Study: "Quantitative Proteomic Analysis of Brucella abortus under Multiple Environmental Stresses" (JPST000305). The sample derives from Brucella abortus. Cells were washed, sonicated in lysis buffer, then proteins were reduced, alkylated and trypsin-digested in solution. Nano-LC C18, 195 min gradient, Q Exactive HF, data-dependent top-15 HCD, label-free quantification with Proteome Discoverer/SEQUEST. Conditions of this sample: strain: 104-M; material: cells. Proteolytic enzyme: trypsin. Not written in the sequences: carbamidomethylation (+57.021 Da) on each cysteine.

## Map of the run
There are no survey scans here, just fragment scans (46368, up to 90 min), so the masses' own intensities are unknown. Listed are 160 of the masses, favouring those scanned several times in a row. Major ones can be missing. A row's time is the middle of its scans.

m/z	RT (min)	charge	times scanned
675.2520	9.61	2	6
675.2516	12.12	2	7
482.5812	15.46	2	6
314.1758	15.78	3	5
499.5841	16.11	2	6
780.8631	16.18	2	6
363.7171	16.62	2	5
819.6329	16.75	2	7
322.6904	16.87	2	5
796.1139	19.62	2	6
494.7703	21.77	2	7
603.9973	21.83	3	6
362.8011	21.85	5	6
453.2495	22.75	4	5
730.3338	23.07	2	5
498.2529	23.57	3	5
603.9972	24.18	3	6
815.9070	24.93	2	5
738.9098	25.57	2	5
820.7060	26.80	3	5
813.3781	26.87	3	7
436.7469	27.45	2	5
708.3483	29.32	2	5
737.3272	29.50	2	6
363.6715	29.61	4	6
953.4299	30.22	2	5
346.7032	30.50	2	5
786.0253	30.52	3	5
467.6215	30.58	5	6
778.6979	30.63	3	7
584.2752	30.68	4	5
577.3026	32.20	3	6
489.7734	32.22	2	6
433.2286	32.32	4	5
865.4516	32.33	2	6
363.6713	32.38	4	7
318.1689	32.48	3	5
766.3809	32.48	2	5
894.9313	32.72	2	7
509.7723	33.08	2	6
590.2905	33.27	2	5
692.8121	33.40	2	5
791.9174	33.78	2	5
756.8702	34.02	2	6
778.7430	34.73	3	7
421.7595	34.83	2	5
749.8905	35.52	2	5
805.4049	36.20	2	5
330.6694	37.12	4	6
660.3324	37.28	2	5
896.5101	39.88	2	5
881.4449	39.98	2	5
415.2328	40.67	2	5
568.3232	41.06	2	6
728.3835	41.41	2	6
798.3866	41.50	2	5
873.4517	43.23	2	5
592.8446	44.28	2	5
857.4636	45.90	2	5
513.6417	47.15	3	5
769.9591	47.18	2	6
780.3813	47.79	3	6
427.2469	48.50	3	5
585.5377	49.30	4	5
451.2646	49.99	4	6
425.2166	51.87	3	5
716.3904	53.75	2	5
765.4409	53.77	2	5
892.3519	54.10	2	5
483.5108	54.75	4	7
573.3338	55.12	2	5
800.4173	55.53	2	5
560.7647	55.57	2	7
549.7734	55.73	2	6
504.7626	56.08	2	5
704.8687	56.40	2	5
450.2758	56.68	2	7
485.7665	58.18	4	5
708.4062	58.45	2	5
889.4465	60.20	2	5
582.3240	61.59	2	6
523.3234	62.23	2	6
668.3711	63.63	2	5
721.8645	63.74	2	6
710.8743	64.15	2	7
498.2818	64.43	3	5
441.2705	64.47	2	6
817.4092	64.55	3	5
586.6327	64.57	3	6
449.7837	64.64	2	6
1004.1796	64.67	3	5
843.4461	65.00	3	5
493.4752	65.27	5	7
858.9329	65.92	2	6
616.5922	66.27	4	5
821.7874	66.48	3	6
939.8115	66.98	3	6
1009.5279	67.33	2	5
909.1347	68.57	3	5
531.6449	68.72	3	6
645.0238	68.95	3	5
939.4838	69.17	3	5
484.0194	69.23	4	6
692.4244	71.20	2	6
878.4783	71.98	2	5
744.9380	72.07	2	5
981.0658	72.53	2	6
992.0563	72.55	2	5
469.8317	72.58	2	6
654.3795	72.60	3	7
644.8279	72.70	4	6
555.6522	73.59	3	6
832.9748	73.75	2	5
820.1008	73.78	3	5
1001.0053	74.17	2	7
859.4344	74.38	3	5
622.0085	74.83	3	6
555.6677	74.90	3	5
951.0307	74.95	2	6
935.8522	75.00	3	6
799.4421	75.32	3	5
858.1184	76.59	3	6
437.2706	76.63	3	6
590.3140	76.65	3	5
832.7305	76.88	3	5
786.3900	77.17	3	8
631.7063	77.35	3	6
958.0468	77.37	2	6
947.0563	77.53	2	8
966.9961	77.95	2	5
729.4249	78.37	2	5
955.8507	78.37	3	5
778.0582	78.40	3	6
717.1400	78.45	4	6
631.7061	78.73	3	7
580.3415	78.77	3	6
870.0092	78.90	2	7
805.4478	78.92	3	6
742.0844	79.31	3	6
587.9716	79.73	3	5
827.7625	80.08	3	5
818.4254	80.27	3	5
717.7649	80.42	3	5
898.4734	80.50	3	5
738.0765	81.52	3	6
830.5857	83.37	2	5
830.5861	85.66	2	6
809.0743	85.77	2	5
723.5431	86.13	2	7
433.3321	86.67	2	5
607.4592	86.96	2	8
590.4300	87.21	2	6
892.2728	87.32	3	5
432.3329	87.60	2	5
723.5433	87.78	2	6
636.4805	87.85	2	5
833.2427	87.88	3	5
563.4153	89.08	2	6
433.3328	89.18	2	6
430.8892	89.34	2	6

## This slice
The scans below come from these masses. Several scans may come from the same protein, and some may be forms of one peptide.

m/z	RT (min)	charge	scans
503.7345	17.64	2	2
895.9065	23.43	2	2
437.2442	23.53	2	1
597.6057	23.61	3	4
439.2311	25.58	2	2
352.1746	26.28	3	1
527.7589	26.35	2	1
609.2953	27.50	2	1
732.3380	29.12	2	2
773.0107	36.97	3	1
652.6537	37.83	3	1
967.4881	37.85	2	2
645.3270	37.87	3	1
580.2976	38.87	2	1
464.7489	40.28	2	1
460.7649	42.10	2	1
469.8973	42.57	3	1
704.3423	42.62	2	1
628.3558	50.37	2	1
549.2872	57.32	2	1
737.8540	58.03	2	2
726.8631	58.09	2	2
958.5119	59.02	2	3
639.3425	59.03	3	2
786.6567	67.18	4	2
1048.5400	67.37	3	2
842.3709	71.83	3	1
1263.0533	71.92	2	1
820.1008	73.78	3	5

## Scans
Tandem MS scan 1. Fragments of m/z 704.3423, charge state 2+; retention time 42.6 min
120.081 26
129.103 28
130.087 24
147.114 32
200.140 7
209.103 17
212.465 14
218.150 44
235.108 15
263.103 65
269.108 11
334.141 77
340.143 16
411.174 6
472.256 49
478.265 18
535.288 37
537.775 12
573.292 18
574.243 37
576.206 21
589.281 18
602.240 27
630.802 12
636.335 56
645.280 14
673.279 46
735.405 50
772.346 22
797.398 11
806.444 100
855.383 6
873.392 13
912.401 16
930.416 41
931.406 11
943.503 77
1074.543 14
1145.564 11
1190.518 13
Identified fragments:
mz,ion
120.081,Imm-F
129.103,y1-H2O
130.087,y1-NH3
147.114,y1
200.140,y2-H2O
209.103,internal HA
218.150,y2
235.108,a2
263.103,b2
269.108,internal MH
334.141,b3
340.143,internal AMH
472.256,y9(2+)
478.265,y4
535.288,y5
537.775,y10(2+)
573.292,y11(2+)
574.243,a5
602.240,b5
630.802,y12(2+)
636.335,y6
645.280,a6
673.279,b6
735.405,y7
772.346,b7
806.444,y8
855.383,b8-H2O
873.392,b8
912.401,b9-H2O
930.416,b9
943.503,y9
1074.543,y10
1190.518,b11
Proposed sequence: FDAMHAVTGPYAK
Confidence: 99%
Source protein: phosphoglucomutase (alpha-D-glucose-1,6-bisphosphate-dependent) (pgm, Q57FV8)

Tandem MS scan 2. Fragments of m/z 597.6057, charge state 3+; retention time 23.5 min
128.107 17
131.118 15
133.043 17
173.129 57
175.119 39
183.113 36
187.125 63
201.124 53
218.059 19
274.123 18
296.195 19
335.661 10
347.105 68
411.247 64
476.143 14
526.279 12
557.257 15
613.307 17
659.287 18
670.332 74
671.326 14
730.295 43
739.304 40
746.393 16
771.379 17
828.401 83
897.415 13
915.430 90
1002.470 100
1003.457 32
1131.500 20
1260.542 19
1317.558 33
Identified fragments:
mz,ion
133.043,Imm-C(cam)
173.129,a2
175.119,y1
183.113,b2-H2O
201.124,b2
218.059,internal CG
274.123,internal IC
296.195,b3-H2O
335.661,y6(2+)
347.105,internal CGE
411.247,y3
476.143,internal CGEE
526.279,y4
557.257,y11-H2O(2+)
613.307,y5
659.287,y13(2+)
670.332,y6
730.295,y14-H2O(2+)
739.304,y14(2+)
771.379,y7
828.401,y8
897.415,y9-H2O
915.430,y9
1002.470,y10
1131.500,y11
1260.542,y12
1317.558,y13
Proposed sequence: VTICGEESSGTGSDHVR
Confidence: 99%
Source protein: phosphoglucomutase (alpha-D-glucose-1,6-bisphosphate-dependent) (pgm, Q57FV8)

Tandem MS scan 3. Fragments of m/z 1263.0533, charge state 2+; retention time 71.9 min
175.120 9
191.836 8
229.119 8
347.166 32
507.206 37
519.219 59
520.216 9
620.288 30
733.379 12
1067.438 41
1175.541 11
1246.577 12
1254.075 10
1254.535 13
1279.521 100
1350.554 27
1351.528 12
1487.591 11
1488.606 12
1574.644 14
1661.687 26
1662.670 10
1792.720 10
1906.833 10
Identified fragments:
mz,ion
175.120,y1
229.119,b2
347.166,y3
507.206,b4
519.219,y5
620.288,b5
733.379,b6
1067.438,y11
1175.541,b10
1246.577,b11
1254.535,precursor-NH3(2+)
1279.521,y13
1350.554,y14
1487.591,y15
1488.606,y15 iso1
1574.644,y16
1661.687,y17
1792.720,y18
Proposed sequence: DLYDLLMSSHAPDFGAASDGDGDR
Confidence: 99%
Source protein: phosphoglucomutase (alpha-D-glucose-1,6-bisphosphate-dependent) (pgm, Q57FV8)

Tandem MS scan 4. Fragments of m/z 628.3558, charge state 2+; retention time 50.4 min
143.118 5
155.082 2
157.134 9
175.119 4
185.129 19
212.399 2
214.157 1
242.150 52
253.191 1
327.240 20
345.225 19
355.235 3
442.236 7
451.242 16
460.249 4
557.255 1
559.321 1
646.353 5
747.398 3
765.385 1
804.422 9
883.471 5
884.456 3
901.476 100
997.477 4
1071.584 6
Identified fragments:
mz,ion
155.082,internal PG
157.134,a2
175.119,y1
185.129,b2
214.157,a3
242.150,b3
327.240,a4
345.225,y3
355.235,b4
442.236,y9-H2O(2+)
451.242,y9(2+)
460.249,y4
557.255,internal PGTSVN[Deamidated]
559.321,y5
646.353,y6
747.398,y7
804.422,y8
883.471,y9-H2O
884.456,y9-NH3
901.476,y9
1071.584,y11
Proposed sequence: LAGLPGTSVN[Deamidated]GLR
Confidence: 99%
Source protein: phosphoglucomutase (alpha-D-glucose-1,6-bisphosphate-dependent) (pgm, Q57FV8)

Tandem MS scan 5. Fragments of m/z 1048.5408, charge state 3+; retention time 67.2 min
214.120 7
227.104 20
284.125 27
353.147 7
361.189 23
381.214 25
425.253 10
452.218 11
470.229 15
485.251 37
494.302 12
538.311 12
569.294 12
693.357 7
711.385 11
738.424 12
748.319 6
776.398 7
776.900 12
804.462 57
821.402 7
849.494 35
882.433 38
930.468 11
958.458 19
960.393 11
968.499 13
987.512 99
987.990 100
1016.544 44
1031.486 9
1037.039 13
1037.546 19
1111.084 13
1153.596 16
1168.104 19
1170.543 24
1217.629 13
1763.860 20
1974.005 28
Identified fragments:
mz,ion
214.120,internal VN
227.104,internal PE
284.125,internal PEG
361.189,internal VNF
381.214,y3
470.229,internal PEGSV
569.294,internal PEGSVV
693.357,b8-H2O
711.385,b8
776.398,y14(2+)
776.900,y14(2+) iso1
804.462,y7
882.433,y16(2+)
930.468,y17-NH3(2+)
987.512,y18(2+)
1016.544,y9
1037.039,y19(2+)
1037.546,y19(2+) iso1
1153.596,y10
1763.860,y16
1974.005,y18
Proposed sequence: LGAPEGSVVNFVPLPDFGGHHPDPNLVYAK
Confidence: 90%
Source protein: phosphoglucomutase (alpha-D-glucose-1,6-bisphosphate-dependent) (pgm, Q57FV8)

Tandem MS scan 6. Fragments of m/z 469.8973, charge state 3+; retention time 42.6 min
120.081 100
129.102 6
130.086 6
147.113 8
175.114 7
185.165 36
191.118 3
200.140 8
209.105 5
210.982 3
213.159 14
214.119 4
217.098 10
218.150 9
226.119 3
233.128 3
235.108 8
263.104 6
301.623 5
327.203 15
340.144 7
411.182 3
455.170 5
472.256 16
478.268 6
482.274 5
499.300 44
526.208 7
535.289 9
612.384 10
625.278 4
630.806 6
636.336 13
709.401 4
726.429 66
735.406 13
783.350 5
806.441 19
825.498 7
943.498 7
The same neutral mass as scan 1, at another charge and at about the same time. Recurring here: that scan's y4, y5, y6, y7, y8, y9, y9(2+) and y12(2+).
Identified fragments:
mz,ion
120.081,Imm-F
129.102,y1-H2O
130.086,y1-NH3
147.113,y1
200.140,y2-H2O
209.105,internal HA
218.150,y2
235.108,a2
263.104,b2
301.623,b5(2+)
340.144,internal AMH
411.182,internal AMHA
455.170,internal DAMH
472.256,y9(2+)
478.268,y4
535.289,y5
630.806,y12(2+)
636.336,y6
735.406,y7
806.441,y8
943.498,y9
Proposed sequence: FDAMHAVTGPYAK
Confidence: 99%
Source protein: phosphoglucomutase (alpha-D-glucose-1,6-bisphosphate-dependent) (pgm, Q57FV8)
Probably mixed in: LVNLPQVR (2+), giving b2 213.159, b3 327.203, y4 499.300, y5 612.384, y6 726.429, y7 825.498

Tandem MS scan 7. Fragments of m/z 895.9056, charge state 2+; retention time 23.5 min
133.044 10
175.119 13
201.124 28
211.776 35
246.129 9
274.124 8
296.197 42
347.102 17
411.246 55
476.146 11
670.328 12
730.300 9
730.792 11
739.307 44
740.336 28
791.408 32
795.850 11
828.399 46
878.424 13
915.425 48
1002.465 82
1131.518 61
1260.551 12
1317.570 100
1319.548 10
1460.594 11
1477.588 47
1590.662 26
Same neutral mass as scan 2, in a different charge state and at about the same time. The peaks in common include that scan's y6, y8, y9, y10, y11, y12, y13 and y14(2+).
Identified fragments:
mz,ion
133.044,Imm-C(cam)
175.119,y1
201.124,b2
246.129,internal IC-CO
274.124,internal IC
296.197,b3-H2O
347.102,internal CGE
411.246,y3
476.146,internal CGEE
670.328,y6
730.300,y14-H2O(2+)
730.792,y14-NH3(2+)
739.307,y14(2+)
795.850,y15(2+)
828.399,y8
915.425,y9
1002.465,y10
1131.518,y11
1260.551,y12
1317.570,y13
1460.594,y14-NH3
1477.588,y14
1590.662,y15
Proposed sequence: VTICGEESSGTGSDHVR
Confidence: 99%
Source protein: phosphoglucomutase (alpha-D-glucose-1,6-bisphosphate-dependent) (pgm, Q57FV8)

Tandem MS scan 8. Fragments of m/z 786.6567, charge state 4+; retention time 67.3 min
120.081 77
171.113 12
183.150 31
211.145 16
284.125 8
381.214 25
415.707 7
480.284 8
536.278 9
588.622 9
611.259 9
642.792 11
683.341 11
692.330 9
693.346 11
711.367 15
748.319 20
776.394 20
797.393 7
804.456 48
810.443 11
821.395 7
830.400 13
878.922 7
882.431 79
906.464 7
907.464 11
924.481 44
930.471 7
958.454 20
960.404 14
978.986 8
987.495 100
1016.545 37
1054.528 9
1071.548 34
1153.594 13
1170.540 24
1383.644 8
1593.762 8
Same neutral mass as scan 5, in a different charge state and at about the same time. Recurring here: that scan's y3, y7, y9, y10, y14(2+), y16(2+) and y18(2+).
Identified fragments:
mz,ion
120.081,Imm-F
171.113,b2
183.150,internal PL-CO
211.145,internal PL
284.125,internal PEG
381.214,y3
480.284,y4
588.622,y16(3+)
611.259,internal PDFGGH
711.367,b8
776.394,y14(2+)
804.456,y7
810.443,b9
882.431,y16(2+)
906.464,b10-H2O
907.464,b10-NH3
924.481,b10
930.471,y17-NH3(2+)
978.986,y18-NH3(2+)
987.495,y18(2+)
1016.545,y9
1054.528,b11-NH3
1071.548,b11
1153.594,y10
Proposed sequence: LGAPEGSVVNFVPLPDFGGHHPDPNLVYAK
Confidence: 90%
Source protein: phosphoglucomutase (alpha-D-glucose-1,6-bisphosphate-dependent) (pgm, Q57FV8)

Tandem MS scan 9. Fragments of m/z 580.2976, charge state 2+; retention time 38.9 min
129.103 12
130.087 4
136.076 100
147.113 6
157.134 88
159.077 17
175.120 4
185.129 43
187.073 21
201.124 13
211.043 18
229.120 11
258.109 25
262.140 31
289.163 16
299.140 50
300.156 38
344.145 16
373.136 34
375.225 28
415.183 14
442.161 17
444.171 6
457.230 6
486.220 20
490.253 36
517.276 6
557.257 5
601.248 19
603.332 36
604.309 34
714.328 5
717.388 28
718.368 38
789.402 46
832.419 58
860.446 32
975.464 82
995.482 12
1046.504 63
Identified fragments:
mz,ion
129.103,y1-H2O
130.087,y1-NH3
147.113,y1
157.134,a2
159.077,internal AD-CO
185.129,b2
187.073,internal AD
201.124,internal DI-CO
229.120,internal DI
258.109,internal ADA
262.140,y2
300.156,b3
344.145,internal DID
373.136,internal DAAD
375.225,y3
415.183,internal ADID
457.230,internal DIDI
490.253,y4
557.257,b6
603.332,y5
718.368,y6
789.402,y7
860.446,y8
975.464,y9
995.482,b10-H2O
1046.504,y10
Proposed sequence: IADAADIDIDK
Confidence: 99%
Source protein: phosphoglucomutase (alpha-D-glucose-1,6-bisphosphate-dependent) (pgm, Q57FV8)
Probably mixed in: YYDLSVENR (2+), giving y1 175.120, y2 289.163, b3 442.161, y4 517.276, y5 604.309, y6 717.388, y7 832.419

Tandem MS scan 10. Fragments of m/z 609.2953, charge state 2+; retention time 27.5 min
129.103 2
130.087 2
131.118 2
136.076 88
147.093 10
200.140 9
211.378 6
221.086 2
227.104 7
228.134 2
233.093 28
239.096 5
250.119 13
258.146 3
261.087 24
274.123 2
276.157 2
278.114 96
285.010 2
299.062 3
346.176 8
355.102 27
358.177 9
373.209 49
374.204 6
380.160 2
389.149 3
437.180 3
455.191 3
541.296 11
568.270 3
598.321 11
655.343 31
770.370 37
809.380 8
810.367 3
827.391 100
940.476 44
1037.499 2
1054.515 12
Identified fragments:
mz,ion
129.103,y1-H2O
130.087,y1-NH3
136.076,Imm-Y
200.140,internal NI-CO
227.104,internal PE
228.134,internal NI
250.119,a2
258.146,y2-H2O
261.087,b2-NH3
276.157,y2
278.114,b2
373.209,y3
541.296,y5
598.321,y6
655.343,y7
770.370,y8
809.380,y9-H2O
810.367,y9-NH3
827.391,y9
940.476,y10
1037.499,y11-NH3
1054.515,y11
Proposed sequence: YNIGN[Deamidated]GGPAPEK
Confidence: 99%
Source protein: phosphoglucomutase (alpha-D-glucose-1,6-bisphosphate-dependent) (pgm, Q57FV8)

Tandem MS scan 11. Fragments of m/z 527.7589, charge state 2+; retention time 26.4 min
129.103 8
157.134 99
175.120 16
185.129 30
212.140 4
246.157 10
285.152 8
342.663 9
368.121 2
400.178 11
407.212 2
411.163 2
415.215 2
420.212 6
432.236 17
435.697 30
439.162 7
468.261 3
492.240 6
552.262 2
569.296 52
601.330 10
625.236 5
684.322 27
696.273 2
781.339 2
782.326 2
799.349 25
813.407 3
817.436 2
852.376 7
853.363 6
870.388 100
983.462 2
Identified fragments:
mz,ion
157.134,a2
175.120,y1
185.129,b2
246.157,y2
285.152,y4(2+)
342.663,y5(2+)
368.121,internal DDH
400.178,y6(2+)
432.236,y3
435.697,y7(2+)
439.162,internal ADDH
492.240,y8(2+)
569.296,y4
684.322,y5
781.339,y6-H2O
782.326,y6-NH3
799.349,y6
852.376,y7-H2O
853.363,y7-NH3
870.388,y7
Proposed sequence: AIADDHWAR
Confidence: 99%
Source protein: phosphoglucomutase (alpha-D-glucose-1,6-bisphosphate-dependent) (pgm, Q57FV8)

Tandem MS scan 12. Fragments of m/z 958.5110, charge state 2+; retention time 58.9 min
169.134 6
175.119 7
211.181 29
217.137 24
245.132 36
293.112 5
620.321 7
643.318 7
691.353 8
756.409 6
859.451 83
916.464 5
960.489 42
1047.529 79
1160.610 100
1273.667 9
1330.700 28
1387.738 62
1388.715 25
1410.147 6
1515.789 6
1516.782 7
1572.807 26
Identified fragments:
mz,ion
175.119,y1
217.137,a2
245.132,b2
620.321,y5
643.318,b7
691.353,y6
756.409,b8
859.451,y8
960.489,y9
1047.529,y10
1160.610,y11
1330.700,y13
1387.738,y14
1515.789,y15
1516.782,y15 iso1
1572.807,y16
Proposed sequence: IMVGQGGILSTPAASNMIR
Confidence: 99%
Source protein: phosphoglucomutase (alpha-D-glucose-1,6-bisphosphate-dependent) (pgm, Q57FV8)

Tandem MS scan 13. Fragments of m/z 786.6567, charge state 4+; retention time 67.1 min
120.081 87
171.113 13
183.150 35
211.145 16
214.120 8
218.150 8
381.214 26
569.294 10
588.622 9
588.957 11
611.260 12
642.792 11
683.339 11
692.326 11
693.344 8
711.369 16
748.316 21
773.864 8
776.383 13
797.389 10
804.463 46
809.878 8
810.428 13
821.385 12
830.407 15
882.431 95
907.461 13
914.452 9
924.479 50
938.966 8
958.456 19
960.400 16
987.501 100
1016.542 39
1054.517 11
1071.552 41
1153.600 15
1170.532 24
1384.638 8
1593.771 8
Same precursor as scan 8 and at about the same time. Recurring here: scan 8's y3, y7, y9, y10, y14(2+), y16(2+), y16(3+) and y18(2+).
Identified fragments:
mz,ion
120.081,Imm-F
171.113,b2
183.150,internal PL-CO
211.145,internal PL
214.120,internal VN
218.150,y2
381.214,y3
569.294,internal PEGSVV
588.622,y16(3+)
588.957,y16(3+) iso1
611.260,internal PDFGGH
711.369,b8
776.383,y14(2+)
804.463,y7
882.431,y16(2+)
907.461,b10-NH3
924.479,b10
938.966,y17(2+)
987.501,y18(2+)
1016.542,y9
1054.517,b11-NH3
1071.552,b11
1153.600,y10
Proposed sequence: LGAPEGSVVNFVPLPDFGGHHPDPNLVYAK
Confidence: 90%
Source protein: phosphoglucomutase (alpha-D-glucose-1,6-bisphosphate-dependent) (pgm, Q57FV8)

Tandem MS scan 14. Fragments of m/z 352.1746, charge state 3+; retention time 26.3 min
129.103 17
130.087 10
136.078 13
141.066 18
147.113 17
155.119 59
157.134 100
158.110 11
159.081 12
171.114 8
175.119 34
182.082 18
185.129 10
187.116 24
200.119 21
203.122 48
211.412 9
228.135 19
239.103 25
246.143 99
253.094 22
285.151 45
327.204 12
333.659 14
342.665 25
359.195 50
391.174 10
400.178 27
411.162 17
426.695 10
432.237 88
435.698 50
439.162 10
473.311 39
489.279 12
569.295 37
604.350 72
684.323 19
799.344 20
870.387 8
The same neutral mass as scan 11, in a different charge state and at about the same time. The peaks in common include scan 11's y4, y4(2+), y5, y5(2+), y6, y6(2+), y7 and y7(2+).
Identified fragments:
mz,ion
157.134,a2
175.119,y1
185.129,b2
253.094,internal DH
285.151,y4(2+)
333.659,y5-H2O(2+)
342.665,y5(2+)
391.174,y6-H2O(2+)
400.178,y6(2+)
426.695,y7-H2O(2+)
432.237,y3
435.698,y7(2+)
569.295,y4
684.323,y5
799.344,y6
870.387,y7
Proposed sequence: AIADDHWAR
Confidence: 99%
Source protein: phosphoglucomutase (alpha-D-glucose-1,6-bisphosphate-dependent) (pgm, Q57FV8)

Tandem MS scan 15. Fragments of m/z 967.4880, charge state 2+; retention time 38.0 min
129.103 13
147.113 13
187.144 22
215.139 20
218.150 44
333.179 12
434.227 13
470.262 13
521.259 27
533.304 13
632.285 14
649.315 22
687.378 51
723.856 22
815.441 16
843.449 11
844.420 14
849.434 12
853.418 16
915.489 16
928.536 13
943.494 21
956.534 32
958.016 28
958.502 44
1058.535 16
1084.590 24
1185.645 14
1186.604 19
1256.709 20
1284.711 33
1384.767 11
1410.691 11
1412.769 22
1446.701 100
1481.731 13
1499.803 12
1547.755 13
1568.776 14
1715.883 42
Identified fragments:
mz,ion
187.144,a2
215.139,b2
470.262,b5-H2O
521.259,y10-NH3(2+)
533.304,y5
687.378,y7
723.856,y13(2+)
815.441,y8
943.494,y9
1058.535,y10
1186.604,y11
1446.701,y13
1547.755,y14
Proposed sequence: TIATTPYQDQQPGTSGLR
Confidence: 99%
Source protein: phosphoglucomutase (alpha-D-glucose-1,6-bisphosphate-dependent) (pgm, Q57FV8)
Probably mixed in: RPIYAGNAIQTVQSTDAK (2+), giving y1 147.113, y2 218.150, y3 333.179, y4 434.227, y6 649.315, b8 843.449, y8 849.434, b9 956.534, b10 1084.590, b11 1185.645, b12 1284.711, b13 1412.769, b14 1499.803, b16 1715.883

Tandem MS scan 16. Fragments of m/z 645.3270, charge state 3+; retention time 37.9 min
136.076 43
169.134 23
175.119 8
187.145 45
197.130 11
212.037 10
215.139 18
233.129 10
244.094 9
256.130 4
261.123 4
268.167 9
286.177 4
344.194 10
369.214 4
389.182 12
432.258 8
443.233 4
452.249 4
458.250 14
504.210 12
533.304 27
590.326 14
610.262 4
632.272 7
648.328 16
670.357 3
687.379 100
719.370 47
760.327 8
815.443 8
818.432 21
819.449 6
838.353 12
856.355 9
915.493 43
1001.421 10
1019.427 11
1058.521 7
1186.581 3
Same neutral mass as scan 15, in a different charge state and at about the same time. The peaks in common include scan 15's b2, y5, y7, y8, y10 and y11.
Identified fragments:
mz,ion
136.076,Imm-Y
175.119,y1
187.145,a2
197.130,b2-H2O
215.139,b2
233.129,internal PY-CO
244.094,internal QD
256.130,internal PGT
261.123,internal PY
268.167,b3-H2O
286.177,b3
344.194,y7(2+)
369.214,b4-H2O
389.182,internal PYQ
432.258,y4
504.210,internal PYQD
533.304,y5
590.326,y6
632.272,internal PYQDQ
670.357,y7-NH3
687.379,y7
760.327,internal PYQDQQ
815.443,y8
1058.521,y10
1186.581,y11
Proposed sequence: TIATTPYQDQQPGTSGLR
Confidence: 99%
Source protein: phosphoglucomutase (alpha-D-glucose-1,6-bisphosphate-dependent) (pgm, Q57FV8)
Probably mixed in: MPHSASTGSYPVADSLSAR (3+), giving y6 648.328, y7 719.370, y9 915.493, b10 1019.427

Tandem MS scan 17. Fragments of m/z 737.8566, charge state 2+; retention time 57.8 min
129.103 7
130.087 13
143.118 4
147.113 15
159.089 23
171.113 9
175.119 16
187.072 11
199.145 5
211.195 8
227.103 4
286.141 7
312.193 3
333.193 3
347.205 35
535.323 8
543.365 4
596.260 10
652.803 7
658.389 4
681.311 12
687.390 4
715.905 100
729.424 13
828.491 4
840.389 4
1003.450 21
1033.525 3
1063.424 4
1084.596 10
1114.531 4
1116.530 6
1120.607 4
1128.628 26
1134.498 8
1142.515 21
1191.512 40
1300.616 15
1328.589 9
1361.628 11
Identified fragments:
mz,ion
129.103,y1-H2O
130.087,y1-NH3
143.118,a2
147.113,y1
159.089,Imm-W
171.113,b2
333.193,y2
596.260,y10(2+)
652.803,y11(2+)
681.311,y12(2+)
840.389,y7
1003.450,y8
1134.498,y9
1142.515,b11
1191.512,y10
1328.589,b12
1361.628,y12
Proposed sequence: LGIGMYETPTGWK plus a sodium ion in place of a proton (+21.982 Da), site not determined
Confidence: 90%
Source protein: phosphoglucomutase (alpha-D-glucose-1,6-bisphosphate-dependent) (pgm, Q57FV8)

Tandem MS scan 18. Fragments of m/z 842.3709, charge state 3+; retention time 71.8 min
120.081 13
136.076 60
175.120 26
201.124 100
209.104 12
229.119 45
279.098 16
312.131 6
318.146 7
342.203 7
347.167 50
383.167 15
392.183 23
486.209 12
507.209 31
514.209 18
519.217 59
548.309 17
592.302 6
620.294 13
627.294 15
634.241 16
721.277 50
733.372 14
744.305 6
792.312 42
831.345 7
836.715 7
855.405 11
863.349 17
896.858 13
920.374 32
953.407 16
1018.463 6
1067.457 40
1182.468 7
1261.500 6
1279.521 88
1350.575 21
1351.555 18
The same neutral mass as scan 3, at another charge and at about the same time. The peaks in common include scan 3's b2, b4, b5, b6, y1, y3, y5 and y13.
Identified fragments:
mz,ion
120.081,Imm-F
136.076,Imm-Y
175.120,y1
201.124,a2
209.104,internal HA
229.119,b2
279.098,internal YD
312.131,internal SSH
342.203,internal DLL
347.167,y3
383.167,internal SSHA
392.183,b3
507.209,b4
519.217,y5
592.302,a5
620.294,b5
634.241,y6
721.277,y7
733.372,b6
744.305,y15(2+)
792.312,y8
831.345,y17(2+)
863.349,y9
896.858,y18(2+)
920.374,y10
953.407,y19(2+)
1182.468,y12
1261.500,y13-H2O
1279.521,y13
Proposed sequence: DLYDLLMSSHAPDFGAASDGDGDR
Confidence: 99%
Source protein: phosphoglucomutase (alpha-D-glucose-1,6-bisphosphate-dependent) (pgm, Q57FV8)

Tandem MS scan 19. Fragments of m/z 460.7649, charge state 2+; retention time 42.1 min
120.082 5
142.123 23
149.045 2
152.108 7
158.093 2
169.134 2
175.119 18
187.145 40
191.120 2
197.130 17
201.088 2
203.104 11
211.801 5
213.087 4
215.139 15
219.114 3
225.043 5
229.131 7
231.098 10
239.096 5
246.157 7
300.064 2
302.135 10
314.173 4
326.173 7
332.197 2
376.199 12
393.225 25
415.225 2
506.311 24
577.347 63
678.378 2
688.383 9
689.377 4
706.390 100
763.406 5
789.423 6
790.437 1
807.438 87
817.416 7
Identified fragments:
mz,ion
120.082,Imm-F
158.093,y1-NH3
175.119,y1
187.145,a2
191.120,internal FA-CO
197.130,b2-H2O
201.088,internal EA
203.104,internal TE-CO
213.087,internal TE-H2O
215.139,b2
219.114,internal FA
229.131,y2-NH3
231.098,internal TE
246.157,y2
302.135,internal TEA
314.173,internal EAI
326.173,b3-H2O
332.197,internal AIF
376.199,y3-NH3
393.225,y3
506.311,y4
577.347,y5
688.383,y6-H2O
706.390,y6
789.423,y7-H2O
807.438,y7
Proposed sequence: ITEAIFAR
Confidence: 99%
Source protein: phosphoglucomutase (alpha-D-glucose-1,6-bisphosphate-dependent) (pgm, Q57FV8)

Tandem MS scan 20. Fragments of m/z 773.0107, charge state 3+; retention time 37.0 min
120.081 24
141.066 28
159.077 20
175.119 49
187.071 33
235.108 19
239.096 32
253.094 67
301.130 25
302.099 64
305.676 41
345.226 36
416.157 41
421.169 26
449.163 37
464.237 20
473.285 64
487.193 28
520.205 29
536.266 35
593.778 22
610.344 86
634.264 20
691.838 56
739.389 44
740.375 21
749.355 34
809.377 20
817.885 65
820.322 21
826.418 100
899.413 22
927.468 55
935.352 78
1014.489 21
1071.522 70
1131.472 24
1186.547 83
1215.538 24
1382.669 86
Identified fragments:
mz,ion
120.081,Imm-F
159.077,a2
175.119,y1
187.071,b2
235.108,internal AY
253.094,internal HD
301.130,internal YH
302.099,b3
305.676,y5(2+)
345.226,y3
416.157,internal YHD
421.169,a4
449.163,b4
464.237,y8(2+)
473.285,y4
487.193,internal AYHD
520.205,b5
536.266,y10(2+)
593.778,y11(2+)
610.344,y5
691.838,y13(2+)
739.389,y6
749.355,y14(2+)
817.885,y15(2+)
820.322,b7
826.418,y7
899.413,y16(2+)
927.468,y8
935.352,b8
1014.489,y9
1071.522,y10
1131.472,b10
1186.547,y11
1382.669,y13
Proposed sequence: ADDFAYHDPVDGSTSEHQGIR
Confidence: 99%
Source protein: phosphoglucomutase (alpha-D-glucose-1,6-bisphosphate-dependent) (pgm, Q57FV8)

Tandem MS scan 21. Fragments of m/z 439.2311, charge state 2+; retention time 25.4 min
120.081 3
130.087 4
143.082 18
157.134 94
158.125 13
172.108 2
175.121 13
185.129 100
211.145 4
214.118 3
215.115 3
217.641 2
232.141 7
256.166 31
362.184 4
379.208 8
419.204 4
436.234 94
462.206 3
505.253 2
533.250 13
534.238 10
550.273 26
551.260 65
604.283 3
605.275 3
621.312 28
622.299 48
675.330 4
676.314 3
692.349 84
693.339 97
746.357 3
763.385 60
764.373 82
Identified fragments:
mz,ion
120.081,Imm-F
143.082,internal AA
157.134,a2
175.121,y1
185.129,b2
214.118,internal AAA
215.115,y2-NH3
232.141,y2
256.166,b3
362.184,y3-NH3
379.208,y3
419.204,y4-NH3
436.234,y4
534.238,y5-NH3
551.260,y5
605.275,y6-NH3
622.299,y6
676.314,y7-NH3
693.339,y7
764.373,y8
Proposed sequence: IAAAN[Deamidated]GFGR
Confidence: 99%
Source protein: phosphoglucomutase (alpha-D-glucose-1,6-bisphosphate-dependent) (pgm, Q57FV8)

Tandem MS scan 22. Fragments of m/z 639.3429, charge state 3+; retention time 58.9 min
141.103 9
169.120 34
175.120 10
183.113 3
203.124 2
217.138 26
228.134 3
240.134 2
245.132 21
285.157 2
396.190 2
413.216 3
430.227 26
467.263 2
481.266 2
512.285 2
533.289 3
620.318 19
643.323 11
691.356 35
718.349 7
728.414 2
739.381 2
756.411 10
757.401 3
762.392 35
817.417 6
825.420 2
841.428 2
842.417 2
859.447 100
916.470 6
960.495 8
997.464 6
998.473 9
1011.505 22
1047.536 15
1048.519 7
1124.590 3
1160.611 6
The same neutral mass as scan 12, in a different charge state and at about the same time. The peaks in common include scan 12's b8, y1, y5, y6, y8, y9, y10 and y11.
Identified fragments:
mz,ion
175.120,y1
217.138,a2
228.134,internal GGI
240.134,internal PAA
245.132,b2
285.157,internal VGQ
430.227,y8(2+)
533.289,y4
620.318,y5
643.323,b7
691.356,y6
728.414,a8
739.381,b8-NH3
756.411,b8
762.392,y7
842.417,y8-NH3
859.447,y8
960.495,y9
1047.536,y10
1160.611,y11
Proposed sequence: IMVGQGGILSTPAASNMIR
Confidence: 99%
Source protein: phosphoglucomutase (alpha-D-glucose-1,6-bisphosphate-dependent) (pgm, Q57FV8)

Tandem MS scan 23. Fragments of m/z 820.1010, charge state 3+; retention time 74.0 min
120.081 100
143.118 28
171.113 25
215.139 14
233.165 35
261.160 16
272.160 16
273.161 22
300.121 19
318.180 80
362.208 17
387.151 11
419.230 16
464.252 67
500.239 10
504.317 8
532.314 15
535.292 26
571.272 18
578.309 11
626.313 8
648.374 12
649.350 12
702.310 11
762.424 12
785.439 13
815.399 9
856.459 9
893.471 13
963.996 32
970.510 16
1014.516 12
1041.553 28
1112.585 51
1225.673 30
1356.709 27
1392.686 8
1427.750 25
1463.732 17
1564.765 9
Identified fragments:
mz,ion
120.081,Imm-F
143.118,a2
171.113,b2
215.139,internal IT
233.165,internal IF-CO
261.160,internal IF
272.160,internal SLA
300.121,internal PSD
318.180,b3
362.208,internal FIT
387.151,internal PSDS
464.252,y4
500.239,internal PSDSL
504.317,a5
532.314,b5
535.292,y5
571.272,internal PSDSLA
648.374,y6
785.439,y7
856.459,y8
963.996,y19(2+)
970.510,y9
1014.516,y20(2+)
1041.553,y10
1112.585,y11
1225.673,y12
1356.709,y13
1427.750,y14
Proposed sequence: GIFITPSDSLAMLAANAHLAPGYK
Confidence: 99%
Source protein: phosphoglucomutase (alpha-D-glucose-1,6-bisphosphate-dependent) (pgm, Q57FV8)

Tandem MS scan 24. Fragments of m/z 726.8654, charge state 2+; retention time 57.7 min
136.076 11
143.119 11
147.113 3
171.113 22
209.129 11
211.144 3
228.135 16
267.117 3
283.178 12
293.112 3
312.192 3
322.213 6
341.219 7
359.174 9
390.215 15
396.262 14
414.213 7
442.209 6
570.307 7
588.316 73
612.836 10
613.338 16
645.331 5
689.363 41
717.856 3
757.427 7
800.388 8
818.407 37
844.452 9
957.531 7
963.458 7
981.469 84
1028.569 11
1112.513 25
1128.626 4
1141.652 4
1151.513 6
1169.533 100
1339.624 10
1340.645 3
Against scan 17, this peptide measures about 21.98 Da lighter. The peaks in common include that scan's b2 and y1. Shifted by that mass: that scan's y7 to 818.407, y8 to 981.469, y9 to 1112.513, y10 to 1169.533.
Identified fragments:
mz,ion
136.076,Imm-Y
143.119,a2
147.113,y1
171.113,b2
228.135,internal GIG
293.112,internal YE
341.219,b4
359.174,internal GIGM
390.215,y3
442.209,internal PTGW
570.307,y5-H2O
588.316,y5
689.363,y6
717.856,precursor-H2O(2+)
818.407,y7
963.458,y8-H2O
981.469,y8
1112.513,y9
1151.513,y10-H2O
1169.533,y10
Proposed sequence: LGIGMYETPTGWK
Confidence: 99%
Source protein: phosphoglucomutase (alpha-D-glucose-1,6-bisphosphate-dependent) (pgm, Q57FV8)

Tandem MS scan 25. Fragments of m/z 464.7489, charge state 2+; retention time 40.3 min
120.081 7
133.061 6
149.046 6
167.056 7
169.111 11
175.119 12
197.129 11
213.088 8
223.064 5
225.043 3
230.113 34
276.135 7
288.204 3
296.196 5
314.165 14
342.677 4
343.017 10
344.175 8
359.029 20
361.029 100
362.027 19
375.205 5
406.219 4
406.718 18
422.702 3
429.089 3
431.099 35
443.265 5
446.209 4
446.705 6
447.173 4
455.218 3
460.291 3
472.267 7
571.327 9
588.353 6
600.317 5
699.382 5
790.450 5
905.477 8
Identified fragments:
mz,ion
120.081,Imm-F
133.061,y1
197.129,b2
213.088,y2-NH3
230.113,y2
296.196,b3
375.205,internal VFQ
443.265,b4
571.327,b5
600.317,internal PVFQQ
699.382,b6
Proposed sequence: VPVFQQPN
Confidence: 99%
Source protein: phosphoglucomutase (alpha-D-glucose-1,6-bisphosphate-dependent) (pgm, Q57FV8)

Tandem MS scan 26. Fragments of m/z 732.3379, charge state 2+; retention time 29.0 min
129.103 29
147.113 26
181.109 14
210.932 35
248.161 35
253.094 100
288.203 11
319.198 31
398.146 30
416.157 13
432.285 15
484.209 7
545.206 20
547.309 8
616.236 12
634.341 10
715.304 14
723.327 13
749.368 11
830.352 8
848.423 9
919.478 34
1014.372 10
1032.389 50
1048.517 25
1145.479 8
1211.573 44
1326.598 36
Identified fragments:
mz,ion
129.103,y1-H2O
147.113,y1
248.161,y2
253.094,b2
319.198,y3
398.146,b3-H2O
416.157,b3
432.285,y4
547.309,y5
616.236,b5
634.341,y6
715.304,b6
723.327,precursor-H2O(2+)
749.368,y7
919.478,y9
1014.372,b9-H2O
1032.389,b9
1048.517,y10
1145.479,b10
1211.573,y11
1326.598,y12
Proposed sequence: HDYEAVDSDIATK
Confidence: 99%
Source protein: phosphoglucomutase (alpha-D-glucose-1,6-bisphosphate-dependent) (pgm, Q57FV8)

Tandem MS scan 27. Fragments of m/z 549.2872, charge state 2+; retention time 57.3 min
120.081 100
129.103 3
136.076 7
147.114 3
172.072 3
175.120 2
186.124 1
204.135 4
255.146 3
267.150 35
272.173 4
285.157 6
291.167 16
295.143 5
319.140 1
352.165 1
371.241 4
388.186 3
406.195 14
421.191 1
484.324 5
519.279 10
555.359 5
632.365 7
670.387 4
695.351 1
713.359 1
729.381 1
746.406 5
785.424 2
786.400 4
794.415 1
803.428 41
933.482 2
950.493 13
Identified fragments:
mz,ion
120.081,Imm-F
129.103,y1-H2O
147.114,y1
172.072,internal GN
186.124,y2-H2O
204.135,y2
267.150,a2
285.157,internal GNL
291.167,y3
295.143,b2
319.140,internal FGN
352.165,b3
388.186,y4-H2O
406.195,y4
519.279,y5
632.365,y6
729.381,y7-NH3
746.406,y7
785.424,y8-H2O
786.400,y8-NH3
803.428,y8
950.493,y9
Proposed sequence: FFGNLLDSGK
Confidence: 99%
Source protein: phosphoglucomutase (alpha-D-glucose-1,6-bisphosphate-dependent) (pgm, Q57FV8)

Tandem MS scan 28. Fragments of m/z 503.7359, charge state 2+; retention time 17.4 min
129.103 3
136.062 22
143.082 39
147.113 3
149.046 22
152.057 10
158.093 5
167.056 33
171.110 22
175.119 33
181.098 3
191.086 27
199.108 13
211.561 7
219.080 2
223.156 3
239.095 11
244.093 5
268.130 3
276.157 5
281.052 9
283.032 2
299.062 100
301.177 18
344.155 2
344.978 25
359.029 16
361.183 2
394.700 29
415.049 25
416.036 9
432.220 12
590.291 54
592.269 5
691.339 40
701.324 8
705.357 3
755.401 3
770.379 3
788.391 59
Identified fragments:
mz,ion
158.093,y1-NH3
175.119,y1
191.086,a2
219.080,b2
344.155,y3-NH3
361.183,y3
394.700,y8(2+)
432.220,y4
590.291,y6
691.339,y7
770.379,y8-H2O
788.391,y8
Proposed sequence: SMPTSAAADR
Confidence: 99%
Source protein: phosphoglucomutase (alpha-D-glucose-1,6-bisphosphate-dependent) (pgm, Q57FV8)

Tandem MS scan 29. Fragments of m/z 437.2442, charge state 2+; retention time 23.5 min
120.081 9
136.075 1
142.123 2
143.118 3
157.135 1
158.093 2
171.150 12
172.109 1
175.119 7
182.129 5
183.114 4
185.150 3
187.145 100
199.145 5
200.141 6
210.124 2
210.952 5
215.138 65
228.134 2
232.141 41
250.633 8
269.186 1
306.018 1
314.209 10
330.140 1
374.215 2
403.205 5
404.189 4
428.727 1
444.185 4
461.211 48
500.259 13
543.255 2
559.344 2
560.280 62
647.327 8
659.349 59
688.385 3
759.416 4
Identified fragments:
mz,ion
158.093,y1-NH3
171.150,internal VV-CO
175.119,y1
187.145,a2
199.145,internal VV
215.138,b2
232.141,y2
314.209,b3
330.140,y3-NH3
404.189,y4
428.727,precursor-NH3(2+)
444.185,y5-NH3
461.211,y5
543.255,y6-NH3
560.280,y6
659.349,y7
Proposed sequence: TLVVGGDGR
Confidence: 99%
Source protein: phosphoglucomutase (alpha-D-glucose-1,6-bisphosphate-dependent) (pgm, Q57FV8)

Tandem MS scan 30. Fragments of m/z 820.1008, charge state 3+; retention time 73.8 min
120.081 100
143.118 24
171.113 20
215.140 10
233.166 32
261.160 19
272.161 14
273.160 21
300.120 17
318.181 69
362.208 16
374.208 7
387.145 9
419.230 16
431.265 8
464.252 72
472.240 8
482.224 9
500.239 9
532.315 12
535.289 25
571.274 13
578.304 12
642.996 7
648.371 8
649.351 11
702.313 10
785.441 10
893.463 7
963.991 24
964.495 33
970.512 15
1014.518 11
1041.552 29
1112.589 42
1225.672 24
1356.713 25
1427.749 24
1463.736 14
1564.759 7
Same precursor as scan 23 and at about the same time. Shared peaks include scan 23's y9, y10, y11, y12, y13, y14, y19(2+) and y20(2+).
Identified fragments:
mz,ion
120.081,Imm-F
143.118,a2
171.113,b2
215.140,internal IT
233.166,internal IF-CO
261.160,internal IF
272.161,internal SLA
300.120,internal PSD
318.181,b3
362.208,internal FIT
431.265,b4
464.252,y4
500.239,internal PSDSL
532.315,b5
535.289,y5
571.274,internal PSDSLA
648.371,y6
963.991,y19(2+)
964.495,y19(2+) iso1
970.512,y9
1014.518,y20(2+)
1041.552,y10
1112.589,y11
1225.672,y12
1356.713,y13
1427.749,y14
Proposed sequence: GIFITPSDSLAMLAANAHLAPGYK
Confidence: 99%
Source protein: phosphoglucomutase (alpha-D-glucose-1,6-bisphosphate-dependent) (pgm, Q57FV8)

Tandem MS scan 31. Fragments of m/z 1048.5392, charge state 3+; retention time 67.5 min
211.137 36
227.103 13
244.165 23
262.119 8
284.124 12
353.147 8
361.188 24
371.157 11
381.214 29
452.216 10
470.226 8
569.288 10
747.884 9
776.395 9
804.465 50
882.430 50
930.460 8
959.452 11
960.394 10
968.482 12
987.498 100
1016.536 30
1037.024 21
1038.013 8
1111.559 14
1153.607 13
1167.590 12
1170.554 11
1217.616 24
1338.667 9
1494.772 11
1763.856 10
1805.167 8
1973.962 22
The same neutral mass as scan 8, at another charge and at about the same time. Recurring here: scan 8's y3, y7, y9, y10, y14(2+), y16(2+) and y18(2+).
Identified fragments:
mz,ion
227.103,internal PE
262.119,internal NF
284.124,internal PEG
361.188,internal VNF
371.157,internal PEGS
381.214,y3
470.226,internal PEGSV
776.395,y14(2+)
804.465,y7
882.430,y16(2+)
930.460,y17-NH3(2+)
987.498,y18(2+)
1016.536,y9
1037.024,y19(2+)
1153.607,y10
1167.590,y21(2+)
1170.554,b23(2+)
1338.667,y25(2+)
1763.856,y16
1973.962,y18
Proposed sequence: LGAPEGSVVNFVPLPDFGGHHPDPNLVYAK
Confidence: 90%
Source protein: phosphoglucomutase (alpha-D-glucose-1,6-bisphosphate-dependent) (pgm, Q57FV8)

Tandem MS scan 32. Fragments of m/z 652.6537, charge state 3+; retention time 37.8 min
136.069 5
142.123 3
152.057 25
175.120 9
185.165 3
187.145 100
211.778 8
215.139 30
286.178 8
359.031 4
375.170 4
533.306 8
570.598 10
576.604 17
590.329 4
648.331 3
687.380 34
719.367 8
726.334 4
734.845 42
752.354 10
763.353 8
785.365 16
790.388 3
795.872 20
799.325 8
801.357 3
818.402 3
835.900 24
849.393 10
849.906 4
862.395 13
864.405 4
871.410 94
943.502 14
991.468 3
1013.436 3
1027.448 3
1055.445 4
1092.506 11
Compared with scan 15, this peptide measures about 21.98 Da heavier. Shared peaks include that scan's b2, y5, y7 and y9. Moved by the same mass, divided by the ion's charge: scan 15's y13(2+) to 734.845.
Identified fragments:
mz,ion
175.120,y1
187.145,a2
215.139,b2
286.178,b3
533.306,y5
590.329,y6
687.380,y7
726.334,y13-NH3(2+)
734.845,y13(2+)
785.365,y14(2+)
835.900,y15(2+)
862.395,y16-H2O(2+)
871.410,y16(2+)
943.502,y9
Proposed sequence: TIATTPYQDQQPGTSGLR, carrying a sodium ion in place of a proton (+21.982 Da) at an undetermined site
Confidence: 90%
Source protein: phosphoglucomutase (alpha-D-glucose-1,6-bisphosphate-dependent) (pgm, Q57FV8)

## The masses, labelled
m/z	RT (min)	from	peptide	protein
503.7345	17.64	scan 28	SMPTSAAADR	pgm
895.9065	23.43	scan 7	VTICGEESSGTGSDHVR	pgm
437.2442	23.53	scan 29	TLVVGGDGR	pgm
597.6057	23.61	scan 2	VTICGEESSGTGSDHVR	pgm
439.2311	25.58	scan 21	IAAAN[Deamidated]GFGR	pgm
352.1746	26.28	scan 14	AIADDHWAR	pgm
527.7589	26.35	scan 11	AIADDHWAR	pgm
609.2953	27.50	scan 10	YNIGN[Deamidated]GGPAPEK	pgm
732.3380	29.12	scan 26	HDYEAVDSDIATK	pgm
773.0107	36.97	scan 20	ADDFAYHDPVDGSTSEHQGIR	pgm
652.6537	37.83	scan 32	TIATTPYQDQQPGTSGLR plus a sodium ion in place of a proton (+21.982 Da), site not determined	pgm
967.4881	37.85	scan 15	TIATTPYQDQQPGTSGLR	pgm
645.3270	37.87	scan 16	TIATTPYQDQQPGTSGLR	pgm
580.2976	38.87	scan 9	IADAADIDIDK	pgm
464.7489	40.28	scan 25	VPVFQQPN	pgm
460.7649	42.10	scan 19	ITEAIFAR	pgm
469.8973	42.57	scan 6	FDAMHAVTGPYAK	pgm
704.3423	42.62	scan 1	FDAMHAVTGPYAK	pgm
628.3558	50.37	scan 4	LAGLPGTSVN[Deamidated]GLR	pgm
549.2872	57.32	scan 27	FFGNLLDSGK	pgm
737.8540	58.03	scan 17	LGIGMYETPTGWK with a sodium ion in place of a proton (+21.982 Da) (unlocalised)	pgm
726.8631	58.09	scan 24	LGIGMYETPTGWK	pgm
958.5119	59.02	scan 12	IMVGQGGILSTPAASNMIR	pgm
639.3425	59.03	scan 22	IMVGQGGILSTPAASNMIR	pgm
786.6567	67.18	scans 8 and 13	LGAPEGSVVNFVPLPDFGGHHPDPNLVYAK	pgm
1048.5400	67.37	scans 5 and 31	LGAPEGSVVNFVPLPDFGGHHPDPNLVYAK	pgm
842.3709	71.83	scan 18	DLYDLLMSSHAPDFGAASDGDGDR	pgm
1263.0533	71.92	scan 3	DLYDLLMSSHAPDFGAASDGDGDR	pgm
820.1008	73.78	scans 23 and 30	GIFITPSDSLAMLAANAHLAPGYK	pgm

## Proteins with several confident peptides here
- Scans 1, 2, 3, 4, 5, 6, 7, 8, 9, 10, 11, 12, 13, 14, 15, 16, 17, 18, 19, 20, 21, 22, 23, 24, 25, 26, 27, 28, 29, 30, 31 and 32: 20 peptides of phosphoglucomutase (alpha-D-glucose-1,6-bisphosphate-dependent) (pgm, Q57FV8). These scans cover residues 5-22, 25-32, 52-60, 73-100, 127-146, 155-165, 210-222, 229-282, 289-312, 321-330, 335-374, 398-406, 415-427, 436-448 and 452-472 of its 543 residues.